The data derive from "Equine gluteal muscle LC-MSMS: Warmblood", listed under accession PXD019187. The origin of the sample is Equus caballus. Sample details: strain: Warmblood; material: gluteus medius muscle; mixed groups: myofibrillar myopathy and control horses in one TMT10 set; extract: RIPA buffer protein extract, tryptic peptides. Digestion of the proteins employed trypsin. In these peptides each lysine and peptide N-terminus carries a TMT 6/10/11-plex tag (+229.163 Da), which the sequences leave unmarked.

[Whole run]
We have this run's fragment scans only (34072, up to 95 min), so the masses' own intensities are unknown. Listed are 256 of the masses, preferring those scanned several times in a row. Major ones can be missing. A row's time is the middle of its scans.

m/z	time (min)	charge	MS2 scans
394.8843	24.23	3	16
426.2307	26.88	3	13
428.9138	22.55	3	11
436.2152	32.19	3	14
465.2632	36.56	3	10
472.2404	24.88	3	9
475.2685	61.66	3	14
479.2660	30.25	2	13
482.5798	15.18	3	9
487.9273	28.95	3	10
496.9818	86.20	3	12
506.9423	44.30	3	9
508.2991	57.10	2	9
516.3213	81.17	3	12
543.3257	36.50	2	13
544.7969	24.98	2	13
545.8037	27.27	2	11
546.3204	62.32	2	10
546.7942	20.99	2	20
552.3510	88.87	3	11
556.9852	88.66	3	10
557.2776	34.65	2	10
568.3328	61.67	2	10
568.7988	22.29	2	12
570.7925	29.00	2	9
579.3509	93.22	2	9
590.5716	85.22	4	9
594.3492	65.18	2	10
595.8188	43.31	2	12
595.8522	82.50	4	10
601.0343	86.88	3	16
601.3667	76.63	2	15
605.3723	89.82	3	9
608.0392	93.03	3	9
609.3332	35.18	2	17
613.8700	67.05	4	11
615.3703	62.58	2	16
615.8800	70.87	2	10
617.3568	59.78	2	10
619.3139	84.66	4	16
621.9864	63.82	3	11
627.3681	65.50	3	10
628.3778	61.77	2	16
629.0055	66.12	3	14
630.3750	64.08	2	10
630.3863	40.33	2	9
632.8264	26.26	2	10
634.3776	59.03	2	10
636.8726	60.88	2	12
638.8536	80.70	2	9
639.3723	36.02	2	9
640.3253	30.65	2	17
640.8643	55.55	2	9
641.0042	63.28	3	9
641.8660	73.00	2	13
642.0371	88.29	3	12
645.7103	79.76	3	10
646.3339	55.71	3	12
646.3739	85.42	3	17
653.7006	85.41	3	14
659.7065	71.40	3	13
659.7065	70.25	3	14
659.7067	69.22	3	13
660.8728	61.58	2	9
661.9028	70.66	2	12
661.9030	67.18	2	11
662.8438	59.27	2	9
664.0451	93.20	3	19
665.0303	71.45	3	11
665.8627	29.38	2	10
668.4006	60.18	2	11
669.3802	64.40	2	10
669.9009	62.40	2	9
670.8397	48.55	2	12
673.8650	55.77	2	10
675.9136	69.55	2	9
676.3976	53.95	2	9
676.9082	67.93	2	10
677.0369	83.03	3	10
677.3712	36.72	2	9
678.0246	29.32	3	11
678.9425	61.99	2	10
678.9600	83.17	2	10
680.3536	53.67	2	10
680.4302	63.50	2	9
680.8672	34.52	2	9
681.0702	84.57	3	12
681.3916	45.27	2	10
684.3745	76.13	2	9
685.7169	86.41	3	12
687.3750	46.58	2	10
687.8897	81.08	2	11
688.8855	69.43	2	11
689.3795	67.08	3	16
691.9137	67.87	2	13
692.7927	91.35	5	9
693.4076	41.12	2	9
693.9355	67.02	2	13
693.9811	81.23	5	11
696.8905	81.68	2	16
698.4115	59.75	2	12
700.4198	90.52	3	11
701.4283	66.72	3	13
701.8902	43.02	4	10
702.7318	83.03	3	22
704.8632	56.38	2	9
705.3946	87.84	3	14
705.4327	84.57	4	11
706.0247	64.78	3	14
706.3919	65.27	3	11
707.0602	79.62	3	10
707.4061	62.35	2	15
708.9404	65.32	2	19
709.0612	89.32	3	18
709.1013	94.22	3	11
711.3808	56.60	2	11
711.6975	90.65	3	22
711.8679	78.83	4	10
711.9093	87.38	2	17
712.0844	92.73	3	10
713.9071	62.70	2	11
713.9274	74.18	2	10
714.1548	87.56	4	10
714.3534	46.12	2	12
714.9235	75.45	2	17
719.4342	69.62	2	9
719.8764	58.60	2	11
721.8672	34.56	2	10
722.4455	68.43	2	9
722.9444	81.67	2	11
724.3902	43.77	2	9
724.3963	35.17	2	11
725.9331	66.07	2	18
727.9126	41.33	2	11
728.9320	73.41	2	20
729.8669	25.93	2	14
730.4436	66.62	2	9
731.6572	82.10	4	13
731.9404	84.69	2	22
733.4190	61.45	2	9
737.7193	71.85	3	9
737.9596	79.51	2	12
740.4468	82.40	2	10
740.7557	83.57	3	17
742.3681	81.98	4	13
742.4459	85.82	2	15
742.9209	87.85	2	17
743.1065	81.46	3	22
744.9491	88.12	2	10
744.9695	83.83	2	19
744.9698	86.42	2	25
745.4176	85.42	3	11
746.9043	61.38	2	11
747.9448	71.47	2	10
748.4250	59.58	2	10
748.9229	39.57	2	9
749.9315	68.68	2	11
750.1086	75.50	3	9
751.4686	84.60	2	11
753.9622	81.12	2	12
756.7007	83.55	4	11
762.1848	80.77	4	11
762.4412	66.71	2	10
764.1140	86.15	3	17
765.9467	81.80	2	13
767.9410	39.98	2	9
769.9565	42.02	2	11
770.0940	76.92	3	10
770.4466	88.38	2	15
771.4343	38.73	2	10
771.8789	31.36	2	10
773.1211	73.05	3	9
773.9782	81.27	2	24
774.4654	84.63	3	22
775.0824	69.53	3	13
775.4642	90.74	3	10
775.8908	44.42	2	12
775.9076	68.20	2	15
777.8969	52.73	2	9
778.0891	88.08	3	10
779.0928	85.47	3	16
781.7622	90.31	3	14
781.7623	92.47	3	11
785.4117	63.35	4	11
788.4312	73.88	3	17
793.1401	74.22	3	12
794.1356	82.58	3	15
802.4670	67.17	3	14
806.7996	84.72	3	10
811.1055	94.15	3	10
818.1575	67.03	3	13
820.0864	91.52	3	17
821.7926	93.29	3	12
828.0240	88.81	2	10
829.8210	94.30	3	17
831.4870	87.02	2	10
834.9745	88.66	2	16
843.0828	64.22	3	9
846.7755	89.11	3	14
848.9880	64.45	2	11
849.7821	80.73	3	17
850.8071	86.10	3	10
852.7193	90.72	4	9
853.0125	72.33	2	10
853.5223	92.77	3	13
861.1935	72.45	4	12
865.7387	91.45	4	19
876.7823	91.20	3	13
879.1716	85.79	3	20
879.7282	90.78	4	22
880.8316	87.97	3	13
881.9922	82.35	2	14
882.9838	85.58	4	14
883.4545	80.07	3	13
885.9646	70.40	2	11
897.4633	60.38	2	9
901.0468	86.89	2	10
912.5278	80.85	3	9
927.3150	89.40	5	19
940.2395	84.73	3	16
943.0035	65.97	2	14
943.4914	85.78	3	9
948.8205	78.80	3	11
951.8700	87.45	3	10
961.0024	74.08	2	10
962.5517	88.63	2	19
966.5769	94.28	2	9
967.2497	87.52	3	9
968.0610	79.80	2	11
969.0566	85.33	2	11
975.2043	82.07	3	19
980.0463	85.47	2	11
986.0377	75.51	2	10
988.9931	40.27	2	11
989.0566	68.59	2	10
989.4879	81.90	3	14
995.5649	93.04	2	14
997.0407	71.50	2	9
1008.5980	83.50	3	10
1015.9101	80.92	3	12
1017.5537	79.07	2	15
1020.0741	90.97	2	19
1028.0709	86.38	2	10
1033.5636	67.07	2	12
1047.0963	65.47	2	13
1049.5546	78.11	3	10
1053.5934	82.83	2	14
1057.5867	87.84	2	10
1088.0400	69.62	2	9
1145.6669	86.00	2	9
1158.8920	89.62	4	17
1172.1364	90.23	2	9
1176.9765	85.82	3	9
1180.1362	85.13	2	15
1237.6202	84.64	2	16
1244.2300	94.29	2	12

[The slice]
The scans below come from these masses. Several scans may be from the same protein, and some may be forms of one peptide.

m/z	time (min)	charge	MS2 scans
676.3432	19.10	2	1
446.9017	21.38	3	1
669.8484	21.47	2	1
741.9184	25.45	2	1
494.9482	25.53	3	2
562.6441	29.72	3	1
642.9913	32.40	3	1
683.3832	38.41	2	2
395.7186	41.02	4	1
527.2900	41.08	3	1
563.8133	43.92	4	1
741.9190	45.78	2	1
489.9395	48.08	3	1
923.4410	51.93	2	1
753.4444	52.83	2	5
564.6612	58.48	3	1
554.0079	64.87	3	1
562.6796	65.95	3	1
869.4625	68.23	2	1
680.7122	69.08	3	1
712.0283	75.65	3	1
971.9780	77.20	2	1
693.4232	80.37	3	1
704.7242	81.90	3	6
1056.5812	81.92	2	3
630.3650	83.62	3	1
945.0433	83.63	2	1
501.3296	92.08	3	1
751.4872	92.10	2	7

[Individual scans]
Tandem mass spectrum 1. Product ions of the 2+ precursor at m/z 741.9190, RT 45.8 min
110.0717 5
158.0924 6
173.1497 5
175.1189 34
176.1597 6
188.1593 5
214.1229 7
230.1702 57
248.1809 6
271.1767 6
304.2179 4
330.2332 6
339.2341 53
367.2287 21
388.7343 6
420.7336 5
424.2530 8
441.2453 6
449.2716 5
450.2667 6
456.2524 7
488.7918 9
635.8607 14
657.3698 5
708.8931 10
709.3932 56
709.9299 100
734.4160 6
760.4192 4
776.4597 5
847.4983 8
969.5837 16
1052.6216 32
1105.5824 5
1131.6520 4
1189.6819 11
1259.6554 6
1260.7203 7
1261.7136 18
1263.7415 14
Explained peaks: 175.1189 -> y1, 969.5837 -> y10, 367.2287 -> b1, 420.7336 -> b6^2, 456.2524 -> b7^2, 158.0924 -> y1-NH3, 271.1767 -> y2-NH3, 1052.6216 -> y11-CH4SO, 450.2667 -> b2-CH4SO, 776.4597 -> b6-CH4SO, 847.4983 -> b7-CH4SO, 1131.6520 -> b10-CH4SO, 339.2341 -> a1, 709.9299 -> precursor-CH4SO^2, 110.0717 -> imm(H), 230.1702 -> cleaved tag
Best hit: HM[Oxidation]GGVLAVANIR
Probability: 90%
Protein: Prolyl endopeptidase (PREP, F6YNM7)

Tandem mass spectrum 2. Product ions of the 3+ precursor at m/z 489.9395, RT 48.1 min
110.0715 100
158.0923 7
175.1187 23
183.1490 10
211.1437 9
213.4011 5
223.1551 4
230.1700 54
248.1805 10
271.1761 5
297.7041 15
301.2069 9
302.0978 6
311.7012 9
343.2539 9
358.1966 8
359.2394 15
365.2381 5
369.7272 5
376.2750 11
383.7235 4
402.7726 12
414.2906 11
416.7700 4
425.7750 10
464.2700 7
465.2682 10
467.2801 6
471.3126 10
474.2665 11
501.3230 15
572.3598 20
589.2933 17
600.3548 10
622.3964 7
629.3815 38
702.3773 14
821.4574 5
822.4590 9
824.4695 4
Explained peaks: 175.1187 -> y1, 359.2394 -> y3, 474.2665 -> y4, 589.2933 -> y5, 702.3773 -> y6, 301.2069 -> b1, 414.2906 -> b2, 501.3230 -> b3, 572.3598 -> b4, 629.3815 -> b5, 383.7235 -> b6^2, 158.0923 -> y1-NH3, 271.1761 -> y2-NH3, 302.0978 -> internal DDA, 110.0715 -> imm(H), 230.1700 -> cleaved tag
Best hit: ALSAGHIDDALR
Probability: 99%
Protein: Stress-induced-phosphoprotein 1 (STIP1, F7E1X2)

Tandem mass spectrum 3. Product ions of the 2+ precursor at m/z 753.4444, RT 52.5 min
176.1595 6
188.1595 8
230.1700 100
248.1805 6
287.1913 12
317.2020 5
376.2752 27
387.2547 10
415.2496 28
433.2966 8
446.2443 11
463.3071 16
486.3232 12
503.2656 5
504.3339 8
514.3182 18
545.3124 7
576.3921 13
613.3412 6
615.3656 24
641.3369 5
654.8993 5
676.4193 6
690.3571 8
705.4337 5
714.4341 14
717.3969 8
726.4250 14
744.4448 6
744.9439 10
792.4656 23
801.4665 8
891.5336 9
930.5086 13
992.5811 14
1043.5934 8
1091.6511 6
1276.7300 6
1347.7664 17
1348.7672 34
Explained peaks: 376.2752 -> y1, 463.3071 -> y2, 576.3921 -> y3, 705.4337 -> y4, 792.4656 -> y5, 891.5336 -> y6, 992.5811 -> y7, 1091.6511 -> y8, 287.1913 -> b1, 415.2496 -> b2, 514.3182 -> b3, 615.3656 -> b4, 714.4341 -> b5, 801.4665 -> b6, 930.5086 -> b7, 1043.5934 -> b8, 387.2547 -> a2, 486.3232 -> a3, 744.4448 -> precursor-H2O^2, 744.9439 -> precursor-NH3^2, 230.1700 -> cleaved tag
Best hit: GQVTVSELSK
Probability: 99%
Protein: Cardiomyopathy-associated protein 5 (CMYA5, A0A3Q2HGQ7)
Likely also present: SEVATLTAAGK [z=2] - 433.2966 -> y2, 446.2443 -> b2, 504.3339 -> y3, 545.3124 -> b3, 676.4193 -> y5, 717.3969 -> b5

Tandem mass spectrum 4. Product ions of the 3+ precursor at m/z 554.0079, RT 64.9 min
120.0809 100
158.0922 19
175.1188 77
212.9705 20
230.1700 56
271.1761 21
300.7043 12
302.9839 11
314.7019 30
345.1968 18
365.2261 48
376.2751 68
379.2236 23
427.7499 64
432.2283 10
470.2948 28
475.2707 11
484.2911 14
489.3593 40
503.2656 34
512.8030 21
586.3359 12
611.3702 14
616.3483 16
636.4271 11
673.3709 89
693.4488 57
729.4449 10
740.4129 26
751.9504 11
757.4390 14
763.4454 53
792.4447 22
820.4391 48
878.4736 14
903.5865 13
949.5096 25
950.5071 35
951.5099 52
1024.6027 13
Explained peaks: 376.2751 -> y1, 489.3593 -> y2, 636.4271 -> y3, 693.4488 -> y4, 427.7499 -> b6^2, 484.2911 -> b7^2, 1024.6027 -> b8, 512.8030 -> b8^2, 586.3359 -> b9^2, 475.2707 -> b7-H2O^2, 120.0809 -> imm(F), 230.1700 -> cleaved tag
Best hit: M[Oxidation]GIHGLLGFIK
Probability: 90%
Protein: Exonuclease 1 (EXO1, A0A9L0TFM3)

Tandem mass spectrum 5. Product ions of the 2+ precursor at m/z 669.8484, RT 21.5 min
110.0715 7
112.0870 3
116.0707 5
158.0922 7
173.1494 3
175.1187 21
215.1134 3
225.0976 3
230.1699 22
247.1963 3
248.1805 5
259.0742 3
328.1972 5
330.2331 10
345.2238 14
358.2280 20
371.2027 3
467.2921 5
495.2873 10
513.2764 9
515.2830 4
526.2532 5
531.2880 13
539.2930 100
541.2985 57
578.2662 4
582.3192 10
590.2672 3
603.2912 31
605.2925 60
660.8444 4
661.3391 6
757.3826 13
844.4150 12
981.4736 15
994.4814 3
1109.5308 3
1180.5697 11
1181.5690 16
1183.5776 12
Explained peaks: 175.1187 -> y1, 345.2238 -> y3, 531.2880 -> y5, 757.3826 -> y7, 844.4150 -> y8, 981.4736 -> y9, 358.2280 -> b1, 495.2873 -> b2, 582.3192 -> b3, 994.4814 -> b7, 526.2532 -> b8^2, 158.0922 -> y1-NH3, 328.1972 -> y3-NH3, 513.2764 -> y5-H2O, 330.2331 -> a1, 467.2921 -> a2, 660.8444 -> precursor-H2O^2, 661.3391 -> precursor-NH3^2, 110.0715 -> imm(H), 112.0870 -> imm(R-NH3), 230.1699 -> cleaved tag
Best hit: QHSPEGEGLR
Probability: 99%
Protein: Cardiomyopathy-associated protein 5 (CMYA5, A0A3Q2HGQ7)

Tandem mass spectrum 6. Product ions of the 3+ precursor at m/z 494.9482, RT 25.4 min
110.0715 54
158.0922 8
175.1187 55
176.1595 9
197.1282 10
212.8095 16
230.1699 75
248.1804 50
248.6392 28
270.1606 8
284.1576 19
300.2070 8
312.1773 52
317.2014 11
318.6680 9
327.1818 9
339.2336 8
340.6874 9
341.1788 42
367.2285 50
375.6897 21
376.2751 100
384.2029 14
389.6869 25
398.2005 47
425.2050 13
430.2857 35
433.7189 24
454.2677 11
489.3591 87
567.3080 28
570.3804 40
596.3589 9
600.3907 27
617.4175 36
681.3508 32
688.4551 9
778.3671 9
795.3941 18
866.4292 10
Explained peaks: 376.2751 -> y1, 489.3591 -> y2, 617.4175 -> y3, 688.4551 -> y4, 367.2285 -> b1, 248.6392 -> b2^2, 567.3080 -> b3, 284.1576 -> b3^2, 681.3508 -> b4, 341.1788 -> b4^2, 795.3941 -> b5, 398.2005 -> b5^2, 866.4292 -> b6, 433.7189 -> b6^2, 600.3907 -> y3-NH3, 778.3671 -> b5-NH3, 389.6869 -> b5-NH3^2, 425.2050 -> b6-NH3^2, 339.2336 -> a1, 110.0715 -> imm(H), 230.1699 -> cleaved tag
Best hit: HEANNAQLK
Probability: 99%
Protein: Stress-induced-phosphoprotein 1 (STIP1, F7E1X2)

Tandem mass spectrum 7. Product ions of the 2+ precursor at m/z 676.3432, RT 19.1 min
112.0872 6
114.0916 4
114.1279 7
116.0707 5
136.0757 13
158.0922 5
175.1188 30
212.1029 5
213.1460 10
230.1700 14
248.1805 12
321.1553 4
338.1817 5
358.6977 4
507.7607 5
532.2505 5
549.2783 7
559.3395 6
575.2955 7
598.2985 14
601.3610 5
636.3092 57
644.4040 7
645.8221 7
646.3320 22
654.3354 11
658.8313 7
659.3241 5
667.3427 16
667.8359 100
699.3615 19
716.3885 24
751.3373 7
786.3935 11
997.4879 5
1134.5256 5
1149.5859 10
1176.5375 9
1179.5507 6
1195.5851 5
Explained peaks: 175.1188 -> y1, 338.1817 -> y2, 549.2783 -> y4, 636.3092 -> y5, 751.3373 -> y6, 601.3610 -> b3, 716.3885 -> b4, 358.6977 -> b4^2, 507.7607 -> b7^2, 158.0922 -> y1-NH3, 321.1553 -> y2-NH3, 532.2505 -> y4-NH3, 699.3615 -> b4-NH3, 786.3935 -> b5-NH3, 997.4879 -> b7-NH3, 667.3427 -> precursor-H2O^2, 667.8359 -> precursor-NH3^2, 212.1029 -> internal PN, 112.0872 -> imm(R-NH3), 136.0757 -> imm(Y), 230.1700 -> cleaved tag
Best hit: TNRDSPNYR
Probability: 99%
Protein: Prolyl endopeptidase (PREP, F6YNM7)

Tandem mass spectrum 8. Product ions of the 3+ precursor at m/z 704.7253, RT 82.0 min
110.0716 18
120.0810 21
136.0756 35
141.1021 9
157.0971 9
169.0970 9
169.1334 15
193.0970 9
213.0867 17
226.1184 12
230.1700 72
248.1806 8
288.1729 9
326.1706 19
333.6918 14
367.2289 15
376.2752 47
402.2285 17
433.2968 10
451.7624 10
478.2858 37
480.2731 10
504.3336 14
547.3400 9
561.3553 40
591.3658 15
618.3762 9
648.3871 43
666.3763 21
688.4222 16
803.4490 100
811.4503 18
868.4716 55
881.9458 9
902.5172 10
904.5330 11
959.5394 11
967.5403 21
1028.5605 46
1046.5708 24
Explained peaks: 376.2752 -> y1, 504.3336 -> y2, 561.3553 -> y3, 648.3871 -> y4, 811.4503 -> y5, 868.4716 -> y6, 967.5403 -> y7, 478.2858 -> b2, 688.4222 -> b4, 803.4490 -> b5, 902.5172 -> b6, 959.5394 -> b7, 1046.5708 -> b8, 1028.5605 -> b8-H2O, 547.3400 -> a3, 157.0971 -> internal VG, 326.1706 -> internal PLD, 120.0810 -> imm(F), 136.0756 -> imm(Y), 230.1700 -> cleaved tag
Best hit: TFPLDVGSVVGYSGQK
Probability: 99%
Protein: Prolyl endopeptidase (PREP, F6YNM7)

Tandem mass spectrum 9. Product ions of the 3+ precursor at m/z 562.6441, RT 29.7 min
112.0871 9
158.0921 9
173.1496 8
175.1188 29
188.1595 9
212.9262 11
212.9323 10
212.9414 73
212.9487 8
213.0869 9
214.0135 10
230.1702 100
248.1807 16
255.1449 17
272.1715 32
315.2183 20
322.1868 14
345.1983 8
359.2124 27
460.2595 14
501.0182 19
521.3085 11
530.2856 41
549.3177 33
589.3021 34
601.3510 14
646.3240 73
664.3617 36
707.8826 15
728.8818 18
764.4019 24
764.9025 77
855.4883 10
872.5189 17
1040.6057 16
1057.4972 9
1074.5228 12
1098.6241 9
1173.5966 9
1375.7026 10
Explained peaks: 175.1188 -> y1, 272.1715 -> y2, 315.2183 -> y3^2, 872.5189 -> y6, 1040.6057 -> y8, 549.3177 -> y9^2, 664.3617 -> y11^2, 359.2124 -> b1, 460.2595 -> b2, 589.3021 -> b3, 646.3240 -> b4, 1057.4972 -> b9, 707.8826 -> b10^2, 158.0921 -> y1-NH3, 255.1449 -> y2-NH3, 855.4883 -> y6-NH3, 601.3510 -> internal GGEK, 112.0871 -> imm(R-NH3), 230.1702 -> cleaved tag
Best hit: ETEGPAGGEKPR
Probability: 99%
Protein: Chromosome 4 open reading frame 54 (C4orf54, A0A3Q2HZT9)

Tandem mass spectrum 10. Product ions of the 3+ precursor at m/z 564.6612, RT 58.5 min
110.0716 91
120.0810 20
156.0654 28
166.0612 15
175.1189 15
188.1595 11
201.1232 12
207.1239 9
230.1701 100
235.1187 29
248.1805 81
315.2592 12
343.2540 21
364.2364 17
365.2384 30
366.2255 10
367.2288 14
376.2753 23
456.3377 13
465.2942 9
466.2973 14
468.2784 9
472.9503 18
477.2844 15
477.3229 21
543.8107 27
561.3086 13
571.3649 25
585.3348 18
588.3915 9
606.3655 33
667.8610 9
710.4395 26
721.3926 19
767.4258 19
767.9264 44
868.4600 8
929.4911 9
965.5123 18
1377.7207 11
Explained peaks: 376.2753 -> y1, 477.3229 -> y2, 606.3655 -> y3, 721.3926 -> y4, 868.4600 -> y5, 965.5123 -> y6, 561.3086 -> y7^2, 343.2540 -> b1, 456.3377 -> b2, 571.3649 -> b3, 364.2364 -> b4^2, 543.8107 -> b7^2, 710.4395 -> b4-NH3, 315.2592 -> a1, 120.0810 -> imm(F), 230.1701 -> cleaved tag
Best hit: ILDRPFDETK
Probability: 99%
Protein: Cardiomyopathy-associated protein 5 (CMYA5, A0A3Q2HGQ7)

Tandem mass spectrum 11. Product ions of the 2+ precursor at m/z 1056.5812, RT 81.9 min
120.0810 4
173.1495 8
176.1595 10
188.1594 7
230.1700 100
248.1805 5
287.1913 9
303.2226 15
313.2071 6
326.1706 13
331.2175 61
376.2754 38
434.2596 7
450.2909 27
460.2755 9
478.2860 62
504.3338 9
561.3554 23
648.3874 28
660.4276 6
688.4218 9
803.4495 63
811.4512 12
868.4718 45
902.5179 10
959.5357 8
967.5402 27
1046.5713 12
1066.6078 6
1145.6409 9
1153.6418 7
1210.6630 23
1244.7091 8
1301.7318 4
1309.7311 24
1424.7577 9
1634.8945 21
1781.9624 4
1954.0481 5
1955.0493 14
The same neutral mass as scan 8, in a different charge state and at about the same time. Shared peaks include that scan's b8, y1, y2, y3, y4, y5, y6 and y7.
Explained peaks: 376.2754 -> y1, 504.3338 -> y2, 561.3554 -> y3, 648.3874 -> y4, 811.4512 -> y5, 868.4718 -> y6, 967.5402 -> y7, 1066.6078 -> y8, 1153.6418 -> y9, 1210.6630 -> y10, 1309.7311 -> y11, 1424.7577 -> y12, 1634.8945 -> y14, 1781.9624 -> y15, 331.2175 -> b1, 478.2860 -> b2, 688.4218 -> b4, 803.4495 -> b5, 902.5179 -> b6, 959.5357 -> b7, 1046.5713 -> b8, 1145.6409 -> b9, 1244.7091 -> b10, 1301.7318 -> b11, 460.2755 -> b2-H2O, 303.2226 -> a1, 450.2909 -> a2, 660.4276 -> a4, 326.1706 -> internal PLD, 120.0810 -> imm(F), 230.1700 -> cleaved tag
Best hit: TFPLDVGSVVGYSGQK
Probability: 99%
Protein: Prolyl endopeptidase (PREP, F6YNM7)

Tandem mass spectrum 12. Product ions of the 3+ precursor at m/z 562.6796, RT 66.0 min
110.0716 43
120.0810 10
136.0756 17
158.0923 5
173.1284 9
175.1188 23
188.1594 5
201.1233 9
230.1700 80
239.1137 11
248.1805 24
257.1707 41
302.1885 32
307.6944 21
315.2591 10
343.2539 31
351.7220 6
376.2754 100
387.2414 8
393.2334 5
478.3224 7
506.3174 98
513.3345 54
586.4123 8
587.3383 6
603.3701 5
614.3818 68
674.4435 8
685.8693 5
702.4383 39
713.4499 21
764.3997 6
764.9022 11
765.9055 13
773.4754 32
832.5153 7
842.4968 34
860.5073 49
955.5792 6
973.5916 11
Explained peaks: 376.2754 -> y1, 513.3345 -> y2, 257.1707 -> y2^2, 614.3818 -> y3, 307.6944 -> y3^2, 713.4499 -> y4, 343.2539 -> b1, 506.3174 -> b2, 603.3701 -> b3, 702.4383 -> b4, 773.4754 -> b5, 860.5073 -> b6, 973.5916 -> b7, 842.4968 -> b6-H2O, 955.5792 -> b7-H2O, 315.2591 -> a1, 478.3224 -> a2, 674.4435 -> a4, 832.5153 -> a6, 173.1284 -> internal SL-CO, 201.1233 -> internal SL, 239.1137 -> internal TH, 110.0716 -> imm(H), 136.0756 -> imm(Y), 230.1700 -> cleaved tag
Best hit: LYPVASLVTHK
Probability: 99%
Protein: Pyruvate dehydrogenase phosphatase regulatory subunit, mitochondrial (PDPR, A0A9L0TJE2)

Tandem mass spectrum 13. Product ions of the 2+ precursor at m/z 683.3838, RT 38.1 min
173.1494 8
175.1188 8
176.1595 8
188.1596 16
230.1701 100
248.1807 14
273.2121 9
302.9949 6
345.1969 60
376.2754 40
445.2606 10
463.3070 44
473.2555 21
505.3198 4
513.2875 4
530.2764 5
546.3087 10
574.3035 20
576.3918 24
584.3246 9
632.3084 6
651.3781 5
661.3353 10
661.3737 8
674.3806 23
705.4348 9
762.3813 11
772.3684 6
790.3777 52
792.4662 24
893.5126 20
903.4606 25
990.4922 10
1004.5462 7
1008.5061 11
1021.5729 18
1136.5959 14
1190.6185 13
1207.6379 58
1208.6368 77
Explained peaks: 376.2754 -> y1, 463.3070 -> y2, 576.3918 -> y3, 705.4348 -> y4, 792.4662 -> y5, 893.5126 -> y6, 1021.5729 -> y7, 345.1969 -> b1, 473.2555 -> b2, 574.3035 -> b3, 661.3353 -> b4, 790.3777 -> b5, 903.4606 -> b6, 990.4922 -> b7, 1004.5462 -> y7-NH3, 772.3684 -> b5-H2O, 445.2606 -> a2, 546.3087 -> a3, 762.3813 -> a5, 674.3806 -> precursor-H2O^2, 230.1701 -> cleaved tag
Best hit: DQTSEISK
Probability: 99%
Protein: Cardiomyopathy-associated protein 5 (CMYA5, A0A3Q2HGQ7)

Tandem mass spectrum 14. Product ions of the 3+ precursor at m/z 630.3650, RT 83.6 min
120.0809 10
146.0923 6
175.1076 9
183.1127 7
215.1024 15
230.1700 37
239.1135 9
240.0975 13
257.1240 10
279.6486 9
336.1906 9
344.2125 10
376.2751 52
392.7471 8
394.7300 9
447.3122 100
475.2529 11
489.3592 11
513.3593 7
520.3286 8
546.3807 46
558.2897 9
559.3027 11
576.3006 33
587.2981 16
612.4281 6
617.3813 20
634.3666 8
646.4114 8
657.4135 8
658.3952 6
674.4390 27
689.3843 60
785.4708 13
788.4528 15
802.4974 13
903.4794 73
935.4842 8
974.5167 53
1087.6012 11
Explained peaks: 376.2751 -> y1, 447.3122 -> y2, 546.3807 -> y3, 674.4390 -> y4, 802.4974 -> y5, 344.2125 -> b1, 475.2529 -> b2, 576.3006 -> b3, 689.3843 -> b4, 788.4528 -> b5, 903.4794 -> b6, 974.5167 -> b7, 1087.6012 -> b8, 785.4708 -> y5-NH3, 558.2897 -> b3-H2O, 215.1024 -> internal VD, 257.1240 -> internal QQ, 230.1700 -> cleaved tag
Best hit: NMTLVDAIQQVAK
Probability: 99%
Protein: Dual specificity phosphatase 29 (DUSP29, P0C592)

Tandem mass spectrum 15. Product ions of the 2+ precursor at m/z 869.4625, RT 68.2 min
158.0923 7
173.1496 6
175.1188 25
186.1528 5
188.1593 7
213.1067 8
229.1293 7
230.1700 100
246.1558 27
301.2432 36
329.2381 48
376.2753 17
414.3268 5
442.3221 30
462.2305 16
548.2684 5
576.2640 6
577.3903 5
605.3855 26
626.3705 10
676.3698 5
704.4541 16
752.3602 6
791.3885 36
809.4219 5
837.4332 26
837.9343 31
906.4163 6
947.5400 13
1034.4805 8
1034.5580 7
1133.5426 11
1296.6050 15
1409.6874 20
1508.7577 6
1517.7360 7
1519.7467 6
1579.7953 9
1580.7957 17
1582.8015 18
Explained peaks: 175.1188 -> y1, 246.1558 -> y2, 462.2305 -> y4, 791.3885 -> y7, 906.4163 -> y8, 1034.4805 -> y9, 1133.5426 -> y10, 1296.6050 -> y11, 1409.6874 -> y12, 329.2381 -> b1, 442.3221 -> b2, 605.3855 -> b3, 704.4541 -> b4, 947.5400 -> b6, 158.0923 -> y1-NH3, 229.1293 -> y2-NH3, 301.2432 -> a1, 414.3268 -> a2, 577.3903 -> a3, 230.1700 -> cleaved tag
Best hit: VLYVQDSLESEAR
Probability: 99%
Protein: Prolyl endopeptidase (PREP, F6YNM7)

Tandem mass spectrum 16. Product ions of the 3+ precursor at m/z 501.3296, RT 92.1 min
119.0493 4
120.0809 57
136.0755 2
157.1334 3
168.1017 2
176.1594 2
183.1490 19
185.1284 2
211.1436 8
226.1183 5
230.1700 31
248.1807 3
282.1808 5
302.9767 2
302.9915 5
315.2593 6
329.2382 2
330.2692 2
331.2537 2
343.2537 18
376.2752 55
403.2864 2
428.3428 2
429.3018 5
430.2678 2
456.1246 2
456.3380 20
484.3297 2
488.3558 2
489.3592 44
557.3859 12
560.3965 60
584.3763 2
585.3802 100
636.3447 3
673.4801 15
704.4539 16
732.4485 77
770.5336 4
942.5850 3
Explained peaks: 376.2752 -> y1, 489.3592 -> y2, 560.3965 -> y3, 673.4801 -> y4, 770.5336 -> y5, 343.2537 -> b1, 456.3380 -> b2, 585.3802 -> b3, 732.4485 -> b4, 942.5850 -> b6, 315.2593 -> a1, 428.3428 -> a2, 557.3859 -> a3, 704.4539 -> a4, 157.1334 -> internal LA-CO, 183.1490 -> internal PL-CO, 185.1284 -> internal LA, 211.1436 -> internal PL, 282.1808 -> internal PLA, 120.0809 -> imm(F), 230.1700 -> cleaved tag
Best hit: LLEFPLALK
Probability: 99%
Protein: Stress-induced-phosphoprotein 1 (STIP1, F7E1X2)

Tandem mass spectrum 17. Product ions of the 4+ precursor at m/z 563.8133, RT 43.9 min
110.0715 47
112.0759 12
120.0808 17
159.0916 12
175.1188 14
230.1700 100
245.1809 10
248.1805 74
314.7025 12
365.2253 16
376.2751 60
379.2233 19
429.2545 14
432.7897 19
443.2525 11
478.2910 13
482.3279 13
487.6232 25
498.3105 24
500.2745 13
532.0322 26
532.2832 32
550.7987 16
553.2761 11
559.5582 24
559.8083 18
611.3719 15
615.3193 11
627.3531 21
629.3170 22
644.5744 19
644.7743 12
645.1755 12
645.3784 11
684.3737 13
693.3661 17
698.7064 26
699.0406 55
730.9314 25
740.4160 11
Explained peaks: 376.2751 -> y1, 245.1809 -> y2^3, 432.7897 -> y3^2, 498.3105 -> y4^2, 627.3531 -> y6^2, 684.3737 -> y7^2, 314.7025 -> b3^2, 379.2233 -> b4^2, 443.2525 -> b5^2, 500.2745 -> b6^2, 629.3170 -> b8^2, 482.3279 -> b2-NH3, 611.3719 -> b3-NH3, 740.4160 -> b4-NH3, 559.5582 -> precursor-NH3^4, 230.1700 -> cleaved tag, 559.8083 -> precursor-NH3^4 13C
Best hit: RLEEQNEEMMKK
Probability: 99%
Protein: Cardiomyopathy-associated protein 5 (CMYA5, A0A3Q2HGQ7)

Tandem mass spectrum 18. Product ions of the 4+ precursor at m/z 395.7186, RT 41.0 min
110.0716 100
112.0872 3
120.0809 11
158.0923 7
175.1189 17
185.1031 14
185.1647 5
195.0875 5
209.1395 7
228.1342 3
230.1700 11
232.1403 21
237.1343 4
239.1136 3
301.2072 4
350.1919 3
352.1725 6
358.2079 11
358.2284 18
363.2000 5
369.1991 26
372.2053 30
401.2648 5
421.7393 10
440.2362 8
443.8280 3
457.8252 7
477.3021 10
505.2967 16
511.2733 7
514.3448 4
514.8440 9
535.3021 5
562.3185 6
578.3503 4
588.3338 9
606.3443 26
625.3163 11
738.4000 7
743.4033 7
Explained peaks: 175.1189 -> y1, 232.1403 -> y2, 369.1991 -> y3, 185.1031 -> y3^2, 440.2362 -> y4, 511.2733 -> y5, 625.3163 -> y6, 738.4000 -> y7, 301.2072 -> b1, 358.2284 -> b2, 505.2967 -> b3, 606.3443 -> b4, 743.4033 -> b5, 372.2053 -> b5^2, 421.7393 -> b6^2, 535.3021 -> b8^2, 158.0923 -> y1-NH3, 352.1725 -> y3-NH3, 588.3338 -> b4-H2O, 363.2000 -> b5-H2O^2, 477.3021 -> a3, 578.3503 -> a4, 195.0875 -> internal HG, 209.1395 -> internal HV-CO, 228.1342 -> internal LN, 237.1343 -> internal HV, 239.1136 -> internal TH, 110.0716 -> imm(H), 112.0872 -> imm(R-NH3), 120.0809 -> imm(F), 230.1700 -> cleaved tag
Best hit: AGFTHVLNAAHGR
Probability: 99%
Protein: Dual specificity phosphatase 29 (DUSP29, P0C592)

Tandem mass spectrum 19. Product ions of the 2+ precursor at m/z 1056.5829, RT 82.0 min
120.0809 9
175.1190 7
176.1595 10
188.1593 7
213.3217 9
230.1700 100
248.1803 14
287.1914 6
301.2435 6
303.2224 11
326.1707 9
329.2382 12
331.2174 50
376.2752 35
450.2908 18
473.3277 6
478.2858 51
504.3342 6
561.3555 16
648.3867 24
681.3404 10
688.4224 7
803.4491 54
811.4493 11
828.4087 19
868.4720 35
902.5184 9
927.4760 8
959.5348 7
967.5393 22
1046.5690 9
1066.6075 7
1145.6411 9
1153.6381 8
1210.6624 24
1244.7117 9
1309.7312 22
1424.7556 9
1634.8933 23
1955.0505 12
The same neutral mass as scan 8, at another charge and at about the same time. The peaks in common include scan 8's b8, y1, y2, y3, y4, y5, y6 and y7.
Explained peaks: 376.2752 -> y1, 504.3342 -> y2, 561.3555 -> y3, 648.3867 -> y4, 811.4493 -> y5, 868.4720 -> y6, 967.5393 -> y7, 1066.6075 -> y8, 1153.6381 -> y9, 1210.6624 -> y10, 1309.7312 -> y11, 1424.7556 -> y12, 1634.8933 -> y14, 331.2174 -> b1, 478.2858 -> b2, 688.4224 -> b4, 803.4491 -> b5, 902.5184 -> b6, 959.5348 -> b7, 1046.5690 -> b8, 1145.6411 -> b9, 1244.7117 -> b10, 303.2224 -> a1, 450.2908 -> a2, 326.1707 -> internal PLD, 120.0809 -> imm(F), 230.1700 -> cleaved tag
Best hit: TFPLDVGSVVGYSGQK
Probability: 99%
Protein: Prolyl endopeptidase (PREP, F6YNM7)

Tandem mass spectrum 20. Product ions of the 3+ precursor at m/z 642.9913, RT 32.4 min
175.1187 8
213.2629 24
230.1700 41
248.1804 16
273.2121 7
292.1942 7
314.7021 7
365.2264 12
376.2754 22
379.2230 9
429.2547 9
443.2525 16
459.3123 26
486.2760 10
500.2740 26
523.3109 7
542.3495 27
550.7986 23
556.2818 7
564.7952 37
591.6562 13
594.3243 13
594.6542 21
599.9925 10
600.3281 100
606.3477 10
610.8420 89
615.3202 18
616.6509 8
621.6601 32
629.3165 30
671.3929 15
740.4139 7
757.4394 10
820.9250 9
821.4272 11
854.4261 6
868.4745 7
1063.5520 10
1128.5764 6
Against scan 17, this peptide measures about 325.27 Da lighter. Recurring here: scan 17's b3^2, b4^2, b5^2, b6^2, b8^2 and y1.
Explained peaks: 376.2754 -> y1, 523.3109 -> y2, 314.7021 -> b3^2, 757.4394 -> b4, 379.2230 -> b4^2, 443.2525 -> b5^2, 500.2740 -> b6^2, 1128.5764 -> b7, 564.7952 -> b7^2, 629.3165 -> b8^2, 459.3123 -> y2-CH4SO, 606.3477 -> y3-CH4SO, 740.4139 -> b4-NH3, 868.4745 -> b5-NH3, 556.2818 -> b7-NH3^2, 621.6601 -> precursor-CH4SO^3, 230.1700 -> cleaved tag
Best hit: RLEEQNEEM[Oxidation]M[Oxidation]K
Probability: 99%
Protein: Cardiomyopathy-associated protein 5 (CMYA5, A0A3Q2HGQ7)

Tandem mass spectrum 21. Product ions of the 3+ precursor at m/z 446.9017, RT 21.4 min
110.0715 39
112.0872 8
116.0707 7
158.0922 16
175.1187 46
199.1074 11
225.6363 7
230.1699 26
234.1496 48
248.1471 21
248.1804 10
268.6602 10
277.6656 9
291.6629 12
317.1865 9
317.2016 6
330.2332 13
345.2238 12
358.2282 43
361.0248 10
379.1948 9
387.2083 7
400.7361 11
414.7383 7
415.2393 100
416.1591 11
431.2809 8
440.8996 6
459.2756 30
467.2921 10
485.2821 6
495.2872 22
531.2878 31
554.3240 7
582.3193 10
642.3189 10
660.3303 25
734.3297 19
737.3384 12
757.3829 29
The same neutral mass as scan 5, in a different charge state and at about the same time. Shared peaks include scan 5's b1, b2, b3, y1, y3, y5 and y7.
Explained peaks: 175.1187 -> y1, 345.2238 -> y3, 531.2878 -> y5, 660.3303 -> y6, 757.3829 -> y7, 379.1948 -> y7^2, 358.2282 -> b1, 495.2872 -> b2, 248.1471 -> b2^2, 582.3193 -> b3, 291.6629 -> b3^2, 158.0922 -> y1-NH3, 642.3189 -> y6-H2O, 330.2332 -> a1, 467.2921 -> a2, 554.3240 -> a3, 440.8996 -> precursor-H2O^3, 110.0715 -> imm(H), 112.0872 -> imm(R-NH3), 230.1699 -> cleaved tag
Best hit: QHSPEGEGLR
Probability: 99%
Protein: Cardiomyopathy-associated protein 5 (CMYA5, A0A3Q2HGQ7)

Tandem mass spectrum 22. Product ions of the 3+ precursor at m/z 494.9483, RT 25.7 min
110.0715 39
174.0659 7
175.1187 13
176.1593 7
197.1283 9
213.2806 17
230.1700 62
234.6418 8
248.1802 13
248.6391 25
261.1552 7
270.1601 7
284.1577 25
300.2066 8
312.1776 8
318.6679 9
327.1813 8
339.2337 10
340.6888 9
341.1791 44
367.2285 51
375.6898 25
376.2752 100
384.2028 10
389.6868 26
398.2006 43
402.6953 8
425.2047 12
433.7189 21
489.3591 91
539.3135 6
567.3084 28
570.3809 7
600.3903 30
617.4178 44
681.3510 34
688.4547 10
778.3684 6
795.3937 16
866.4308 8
The same precursor as scan 6 and at about the same time. Shared peaks include that scan's b5, b5^2, b6, b6^2, y1, y2, y3 and y4.
Explained peaks: 376.2752 -> y1, 489.3591 -> y2, 617.4178 -> y3, 688.4547 -> y4, 367.2285 -> b1, 248.6391 -> b2^2, 567.3084 -> b3, 284.1577 -> b3^2, 681.3510 -> b4, 341.1791 -> b4^2, 795.3937 -> b5, 398.2006 -> b5^2, 866.4308 -> b6, 433.7189 -> b6^2, 600.3903 -> y3-NH3, 778.3684 -> b5-NH3, 389.6868 -> b5-NH3^2, 425.2047 -> b6-NH3^2, 339.2337 -> a1, 539.3135 -> a3, 110.0715 -> imm(H), 230.1700 -> cleaved tag
Best hit: HEANNAQLK
Probability: 99%
Protein: Stress-induced-phosphoprotein 1 (STIP1, F7E1X2)

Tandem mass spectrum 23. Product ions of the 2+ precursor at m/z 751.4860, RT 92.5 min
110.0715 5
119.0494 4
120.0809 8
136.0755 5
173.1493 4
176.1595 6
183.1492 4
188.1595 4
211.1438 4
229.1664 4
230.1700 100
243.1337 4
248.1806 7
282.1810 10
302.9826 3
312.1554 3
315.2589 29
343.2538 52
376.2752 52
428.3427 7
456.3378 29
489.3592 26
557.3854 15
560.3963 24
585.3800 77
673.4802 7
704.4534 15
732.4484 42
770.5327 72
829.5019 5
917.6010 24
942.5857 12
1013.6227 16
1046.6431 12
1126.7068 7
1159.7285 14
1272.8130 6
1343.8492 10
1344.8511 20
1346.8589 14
Same neutral mass as scan 16, in a different charge state and at about the same time. The peaks in common include that scan's b3, b4, b6, y1, y2, y3, y4 and y5.
Explained peaks: 376.2752 -> y1, 489.3592 -> y2, 560.3963 -> y3, 673.4802 -> y4, 770.5327 -> y5, 917.6010 -> y6, 1046.6431 -> y7, 1159.7285 -> y8, 343.2538 -> b1, 456.3378 -> b2, 585.3800 -> b3, 732.4484 -> b4, 829.5019 -> b5, 942.5857 -> b6, 1013.6227 -> b7, 1126.7068 -> b8, 315.2589 -> a1, 428.3427 -> a2, 557.3854 -> a3, 704.4534 -> a4, 183.1492 -> internal PL-CO, 211.1438 -> internal PL, 243.1337 -> internal LE, 282.1810 -> internal PLA, 120.0809 -> imm(F), 230.1700 -> cleaved tag
Best hit: LLEFPLALK
Probability: 99%
Protein: Stress-induced-phosphoprotein 1 (STIP1, F7E1X2)

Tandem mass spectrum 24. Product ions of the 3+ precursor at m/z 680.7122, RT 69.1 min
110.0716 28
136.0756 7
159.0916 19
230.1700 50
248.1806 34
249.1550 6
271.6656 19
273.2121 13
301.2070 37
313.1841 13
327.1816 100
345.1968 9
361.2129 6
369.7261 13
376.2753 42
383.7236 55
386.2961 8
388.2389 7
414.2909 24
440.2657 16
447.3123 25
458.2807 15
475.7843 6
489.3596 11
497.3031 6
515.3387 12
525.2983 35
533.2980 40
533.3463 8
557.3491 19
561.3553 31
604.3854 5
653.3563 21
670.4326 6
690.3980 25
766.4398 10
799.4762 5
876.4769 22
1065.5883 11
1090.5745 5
Explained peaks: 376.2753 -> y1, 447.3123 -> y2, 561.3553 -> y3, 690.3980 -> y4, 876.4769 -> y5, 1090.5745 -> y7, 301.2070 -> b1, 388.2389 -> b2, 525.2983 -> b3, 653.3563 -> b4, 327.1816 -> b4^2, 766.4398 -> b5, 383.7236 -> b5^2, 440.2657 -> b6^2, 475.7843 -> b7^2, 1065.5883 -> b8, 533.2980 -> b8^2, 273.2121 -> a1, 497.3031 -> a3, 110.0716 -> imm(H), 159.0916 -> imm(W), 230.1700 -> cleaved tag
Best hit: ASHQLLADVWENAK
Probability: 99%
Protein: NAD(P)(+)--arginine ADP-ribosyltransferase (ART3, A0A3Q2HBN1)

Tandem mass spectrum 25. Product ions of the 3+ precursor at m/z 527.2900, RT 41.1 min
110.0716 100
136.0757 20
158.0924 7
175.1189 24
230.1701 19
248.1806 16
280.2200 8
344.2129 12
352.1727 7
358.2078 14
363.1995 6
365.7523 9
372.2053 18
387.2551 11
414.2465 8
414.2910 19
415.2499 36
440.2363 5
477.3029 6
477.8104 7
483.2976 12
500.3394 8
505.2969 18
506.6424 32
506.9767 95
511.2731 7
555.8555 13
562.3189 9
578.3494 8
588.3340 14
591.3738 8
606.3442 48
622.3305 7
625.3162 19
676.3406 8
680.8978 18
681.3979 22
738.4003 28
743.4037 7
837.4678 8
The same neutral mass as scan 18, at another charge and at about the same time. Shared peaks include scan 18's b4, b5, b5^2, y1, y4, y5, y6 and y7.
Explained peaks: 175.1189 -> y1, 440.2363 -> y4, 511.2731 -> y5, 625.3162 -> y6, 738.4003 -> y7, 837.4678 -> y8, 505.2969 -> b3, 606.3442 -> b4, 743.4037 -> b5, 372.2053 -> b5^2, 158.0924 -> y1-NH3, 352.1727 -> y3-NH3, 588.3340 -> b4-H2O, 363.1995 -> b5-H2O^2, 477.3029 -> a3, 578.3494 -> a4, 110.0716 -> imm(H), 230.1701 -> cleaved tag
Best hit: AGFTHVLNAAHGR
Probability: 99%
Protein: Dual specificity phosphatase 29 (DUSP29, P0C592)

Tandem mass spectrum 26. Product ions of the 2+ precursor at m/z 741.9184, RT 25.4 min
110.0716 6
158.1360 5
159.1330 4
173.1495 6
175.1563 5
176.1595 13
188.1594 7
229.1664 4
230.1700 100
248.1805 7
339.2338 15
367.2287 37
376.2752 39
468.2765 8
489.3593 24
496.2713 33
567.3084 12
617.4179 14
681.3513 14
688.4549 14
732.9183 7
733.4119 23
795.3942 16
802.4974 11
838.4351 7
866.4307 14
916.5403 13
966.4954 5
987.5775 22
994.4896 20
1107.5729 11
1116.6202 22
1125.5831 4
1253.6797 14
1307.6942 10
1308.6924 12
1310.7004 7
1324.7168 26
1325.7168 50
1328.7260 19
Same neutral mass as scan 6, at another charge and at about the same time. Shared peaks include scan 6's b3, b4, b5, b6, y1, y2, y3 and y4.
Explained peaks: 376.2752 -> y1, 489.3593 -> y2, 617.4179 -> y3, 688.4549 -> y4, 802.4974 -> y5, 916.5403 -> y6, 987.5775 -> y7, 1116.6202 -> y8, 367.2287 -> b1, 496.2713 -> b2, 567.3084 -> b3, 681.3513 -> b4, 795.3942 -> b5, 866.4307 -> b6, 994.4896 -> b7, 1107.5729 -> b8, 339.2338 -> a1, 468.2765 -> a2, 838.4351 -> a6, 966.4954 -> a7, 732.9183 -> precursor-H2O^2, 733.4119 -> precursor-NH3^2, 110.0716 -> imm(H), 230.1700 -> cleaved tag
Best hit: HEANNAQLK
Probability: 99%
Protein: Stress-induced-phosphoprotein 1 (STIP1, F7E1X2)

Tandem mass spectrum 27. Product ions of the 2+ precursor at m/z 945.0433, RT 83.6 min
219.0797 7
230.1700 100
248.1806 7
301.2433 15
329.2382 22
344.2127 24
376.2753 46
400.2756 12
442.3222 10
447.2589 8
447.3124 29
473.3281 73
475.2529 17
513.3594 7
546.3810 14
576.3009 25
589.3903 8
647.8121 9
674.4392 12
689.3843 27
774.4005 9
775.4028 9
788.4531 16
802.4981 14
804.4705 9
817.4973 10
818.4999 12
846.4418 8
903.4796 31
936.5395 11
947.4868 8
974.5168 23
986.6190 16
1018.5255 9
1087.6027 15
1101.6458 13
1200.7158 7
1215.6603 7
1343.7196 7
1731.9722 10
Same neutral mass as scan 14, at another charge and at about the same time. Shared peaks include that scan's b6, b7, b8, y1, y2, y3, y4 and y5.
Explained peaks: 376.2753 -> y1, 447.3124 -> y2, 546.3810 -> y3, 674.4392 -> y4, 802.4981 -> y5, 986.6190 -> y7, 1101.6458 -> y8, 1200.7158 -> y9, 344.2127 -> b1, 475.2529 -> b2, 576.3009 -> b3, 689.3843 -> b4, 788.4531 -> b5, 903.4796 -> b6, 974.5168 -> b7, 1087.6027 -> b8, 1215.6603 -> b9, 1343.7196 -> b10, 447.2589 -> a2, 936.5395 -> precursor-NH3^2, 230.1700 -> cleaved tag
Best hit: NMTLVDAIQQVAK
Probability: 99%
Protein: Dual specificity phosphatase 29 (DUSP29, P0C592)

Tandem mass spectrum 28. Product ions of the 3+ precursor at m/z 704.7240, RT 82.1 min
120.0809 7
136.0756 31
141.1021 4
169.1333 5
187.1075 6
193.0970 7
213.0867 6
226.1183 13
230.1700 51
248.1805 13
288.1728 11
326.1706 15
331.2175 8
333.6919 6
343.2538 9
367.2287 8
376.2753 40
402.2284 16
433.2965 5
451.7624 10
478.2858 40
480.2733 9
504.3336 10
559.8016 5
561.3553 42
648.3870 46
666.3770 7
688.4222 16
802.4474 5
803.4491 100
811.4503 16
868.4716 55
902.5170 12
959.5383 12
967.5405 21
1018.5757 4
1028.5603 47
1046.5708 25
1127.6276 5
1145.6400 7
The same neutral mass as scan 19, at another charge and at about the same time. Shared peaks include scan 19's b9, y1, y2, y3, y4, y5, y6 and y7.
Explained peaks: 376.2753 -> y1, 504.3336 -> y2, 561.3553 -> y3, 648.3870 -> y4, 811.4503 -> y5, 868.4716 -> y6, 967.5405 -> y7, 331.2175 -> b1, 478.2858 -> b2, 688.4222 -> b4, 803.4491 -> b5, 902.5170 -> b6, 959.5383 -> b7, 1046.5708 -> b8, 1145.6400 -> b9, 1028.5603 -> b8-H2O, 1127.6276 -> b9-H2O, 1018.5757 -> a8, 187.1075 -> internal SV, 326.1706 -> internal PLD, 120.0809 -> imm(F), 136.0756 -> imm(Y), 230.1700 -> cleaved tag
Best hit: TFPLDVGSVVGYSGQK
Probability: 99%
Protein: Prolyl endopeptidase (PREP, F6YNM7)

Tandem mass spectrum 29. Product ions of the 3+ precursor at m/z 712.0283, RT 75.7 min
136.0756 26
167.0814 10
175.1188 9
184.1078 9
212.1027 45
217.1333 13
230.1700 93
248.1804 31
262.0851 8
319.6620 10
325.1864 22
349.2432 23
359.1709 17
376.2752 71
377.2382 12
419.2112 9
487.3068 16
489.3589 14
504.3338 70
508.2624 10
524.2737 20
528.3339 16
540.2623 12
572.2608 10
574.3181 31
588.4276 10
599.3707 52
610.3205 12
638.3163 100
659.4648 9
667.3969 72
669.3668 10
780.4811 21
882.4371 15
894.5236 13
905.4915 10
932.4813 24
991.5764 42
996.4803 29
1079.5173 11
Explained peaks: 376.2752 -> y1, 504.3338 -> y2, 667.3969 -> y3, 780.4811 -> y4, 894.5236 -> y5, 991.5764 -> y6, 377.2382 -> b1, 524.2737 -> b2, 638.3163 -> b3, 882.4371 -> b5, 996.4803 -> b6, 487.3068 -> y2-NH3, 574.3181 -> b3-CH4SO, 932.4813 -> b6-CH4SO, 1079.5173 -> b7-CH4SO, 349.2432 -> a1, 610.3205 -> a3, 184.1078 -> internal NP-CO, 212.1027 -> internal NP, 262.0851 -> internal M[Oxidation]N, 325.1864 -> internal PNL, 359.1709 -> internal NPF, 136.0756 -> imm(Y), 230.1700 -> cleaved tag
Best hit: FM[Oxidation]NPFNM[Oxidation]PNLYQK
Probability: 99%
Protein: Stress-induced-phosphoprotein 1 (STIP1, F7E1X2)

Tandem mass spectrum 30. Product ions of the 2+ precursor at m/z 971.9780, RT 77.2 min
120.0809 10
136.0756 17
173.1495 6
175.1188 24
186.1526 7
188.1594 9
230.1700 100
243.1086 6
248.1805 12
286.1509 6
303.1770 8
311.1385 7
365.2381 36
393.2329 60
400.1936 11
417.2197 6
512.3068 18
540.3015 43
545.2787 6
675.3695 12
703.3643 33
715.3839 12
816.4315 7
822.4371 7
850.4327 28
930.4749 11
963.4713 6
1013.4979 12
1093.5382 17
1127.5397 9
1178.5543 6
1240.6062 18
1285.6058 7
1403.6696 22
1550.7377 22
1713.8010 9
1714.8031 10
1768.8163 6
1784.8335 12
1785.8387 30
Explained peaks: 175.1188 -> y1, 303.1770 -> y2, 417.2197 -> y3, 545.2787 -> y4, 715.3839 -> y6, 816.4315 -> y7, 930.4749 -> y8, 1093.5382 -> y9, 1240.6062 -> y10, 1403.6696 -> y11, 1550.7377 -> y12, 393.2329 -> b1, 540.3015 -> b2, 703.3643 -> b3, 850.4327 -> b4, 1013.4979 -> b5, 1127.5397 -> b6, 1285.6058 -> b8, 286.1509 -> y2-NH3, 400.1936 -> y3-NH3, 365.2381 -> a1, 512.3068 -> a2, 675.3695 -> a3, 822.4371 -> a4, 963.4713 -> precursor-NH3^2, 243.1086 -> internal QN, 311.1385 -> internal FY, 120.0809 -> imm(F), 136.0756 -> imm(Y), 230.1700 -> cleaved tag
Best hit: YFYFYNTGLQNQR
Probability: 99%
Protein: Prolyl endopeptidase (PREP, F6YNM7)

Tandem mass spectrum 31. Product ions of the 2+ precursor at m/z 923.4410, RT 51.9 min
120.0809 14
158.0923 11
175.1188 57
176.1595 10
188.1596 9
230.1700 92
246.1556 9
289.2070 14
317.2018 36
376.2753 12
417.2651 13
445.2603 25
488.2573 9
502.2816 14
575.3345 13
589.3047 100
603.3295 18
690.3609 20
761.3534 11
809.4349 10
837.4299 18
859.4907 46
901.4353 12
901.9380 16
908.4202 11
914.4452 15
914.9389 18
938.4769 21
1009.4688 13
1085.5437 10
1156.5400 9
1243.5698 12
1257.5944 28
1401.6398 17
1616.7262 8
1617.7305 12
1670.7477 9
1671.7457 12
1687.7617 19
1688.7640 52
Explained peaks: 175.1188 -> y1, 246.1556 -> y2, 488.2573 -> y4, 589.3047 -> y5, 761.3534 -> y7, 908.4202 -> y8, 1009.4688 -> y9, 1156.5400 -> y10, 1243.5698 -> y11, 1401.6398 -> y13, 317.2018 -> b1, 445.2603 -> b2, 502.2816 -> b3, 603.3295 -> b4, 690.3609 -> b5, 837.4299 -> b6, 938.4769 -> b7, 1085.5437 -> b8, 1257.5944 -> b10, 158.0923 -> y1-NH3, 289.2070 -> a1, 417.2651 -> a2, 575.3345 -> a4, 809.4349 -> a6, 914.4452 -> precursor-H2O^2, 914.9389 -> precursor-NH3^2, 120.0809 -> imm(F), 230.1700 -> cleaved tag
Best hit: SQGTSFTFGDTNQAR
Probability: 99%
Protein: NAD(P)(+)--arginine ADP-ribosyltransferase (ART3, A0A3Q2HBN1)

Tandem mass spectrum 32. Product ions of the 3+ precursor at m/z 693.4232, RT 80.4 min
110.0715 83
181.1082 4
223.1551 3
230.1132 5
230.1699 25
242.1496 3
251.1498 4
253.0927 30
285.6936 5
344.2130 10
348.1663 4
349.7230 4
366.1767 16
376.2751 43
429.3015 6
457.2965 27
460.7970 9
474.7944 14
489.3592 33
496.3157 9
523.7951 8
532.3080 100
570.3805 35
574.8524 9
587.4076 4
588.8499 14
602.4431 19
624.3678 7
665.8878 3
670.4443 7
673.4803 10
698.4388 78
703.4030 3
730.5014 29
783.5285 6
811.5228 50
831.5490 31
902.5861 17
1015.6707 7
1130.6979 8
Explained peaks: 376.2751 -> y1, 489.3592 -> y2, 602.4431 -> y3, 673.4803 -> y4, 730.5014 -> y5, 831.5490 -> y6, 902.5861 -> y7, 1015.6707 -> y8, 1130.6979 -> y9, 344.2130 -> b1, 457.2965 -> b2, 570.3805 -> b3, 698.4388 -> b4, 811.5228 -> b5, 474.7944 -> b6^2, 532.3080 -> b7^2, 588.8499 -> b8^2, 624.3678 -> b9^2, 703.4030 -> b11^2, 523.7951 -> b7-NH3^2, 665.8878 -> b10-H2O^2, 429.3015 -> a2, 670.4443 -> a4, 783.5285 -> a5, 223.1551 -> internal LH-CO, 230.1132 -> internal ATG, 242.1496 -> internal LQ, 251.1498 -> internal LH, 253.0927 -> internal HD, 366.1767 -> internal LHD, 110.0715 -> imm(H), 230.1699 -> cleaved tag
Best hit: NILQLHDLATGALLK
Probability: 99%
Protein: Prolyl endopeptidase (PREP, F6YNM7)

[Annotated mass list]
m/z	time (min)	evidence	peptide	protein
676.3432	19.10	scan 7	TNRDSPNYR	PREP
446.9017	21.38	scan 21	QHSPEGEGLR	CMYA5
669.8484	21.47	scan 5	QHSPEGEGLR	CMYA5
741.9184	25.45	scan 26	HEANNAQLK	STIP1
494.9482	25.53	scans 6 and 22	HEANNAQLK	STIP1
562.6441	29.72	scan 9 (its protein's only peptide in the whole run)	ETEGPAGGEKPR	C4orf54 (rests on one peptide)
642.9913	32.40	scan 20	RLEEQNEEM[Oxidation]M[Oxidation]K	CMYA5
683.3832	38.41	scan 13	DQTSEISK	CMYA5
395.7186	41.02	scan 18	AGFTHVLNAAHGR	DUSP29
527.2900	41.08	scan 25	AGFTHVLNAAHGR	DUSP29
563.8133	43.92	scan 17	RLEEQNEEMMKK	CMYA5
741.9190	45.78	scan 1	HM[Oxidation]GGVLAVANIR	PREP
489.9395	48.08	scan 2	ALSAGHIDDALR	STIP1
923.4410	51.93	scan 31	SQGTSFTFGDTNQAR	ART3
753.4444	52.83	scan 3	GQVTVSELSK	CMYA5
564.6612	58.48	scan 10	ILDRPFDETK	CMYA5
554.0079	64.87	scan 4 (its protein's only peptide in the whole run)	M[Oxidation]GIHGLLGFIK	EXO1 (rests on one peptide)
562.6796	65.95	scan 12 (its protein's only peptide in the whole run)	LYPVASLVTHK	PDPR (rests on one peptide)
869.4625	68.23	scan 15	VLYVQDSLESEAR	PREP
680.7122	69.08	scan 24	ASHQLLADVWENAK	ART3
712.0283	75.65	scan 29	FM[Oxidation]NPFNM[Oxidation]PNLYQK	STIP1
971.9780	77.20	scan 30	YFYFYNTGLQNQR	PREP
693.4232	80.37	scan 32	NILQLHDLATGALLK	PREP
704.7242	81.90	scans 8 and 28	TFPLDVGSVVGYSGQK	PREP
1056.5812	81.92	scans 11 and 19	TFPLDVGSVVGYSGQK	PREP
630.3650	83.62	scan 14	NMTLVDAIQQVAK	DUSP29
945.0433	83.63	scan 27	NMTLVDAIQQVAK	DUSP29
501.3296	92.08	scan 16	LLEFPLALK	STIP1
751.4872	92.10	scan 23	LLEFPLALK	STIP1

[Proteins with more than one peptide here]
- Scans 1, 7, 8, 11, 15, 19, 28, 30 and 32: 6 peptides of Prolyl endopeptidase (PREP, F6YNM7). These scans cover residues 79-104, 297-305, 352-382 and 487-498 of its 703 residues.
- Scans 2, 6, 16, 22, 23, 26 and 29: 4 peptides of Stress-induced-phosphoprotein 1 (STIP1, F7E1X2). These scans cover residues 14-25, 101-109, 124-136 and 407-415 of its 543 residues.
- Scans 3, 5, 10, 13, 17, 20 and 21: 6 peptides of Cardiomyopathy-associated protein 5 (CMYA5, A0A3Q2HGQ7). These scans cover residues 2996-3005, 3028-3037, 3090-3097, 3829-3840 and 4085-4094 of its 4311 residues.
- Scans 14, 18, 25 and 27: 2 peptides of Dual specificity phosphatase 29 (DUSP29, P0C592). These scans cover residues 78-90 and 166-178 of its 220 residues.
- Scans 24 and 31: 2 peptides of NAD(P)(+)--arginine ADP-ribosyltransferase (ART3, A0A3Q2HBN1). These scans cover residues 65-78 and 169-183 of its 399 residues.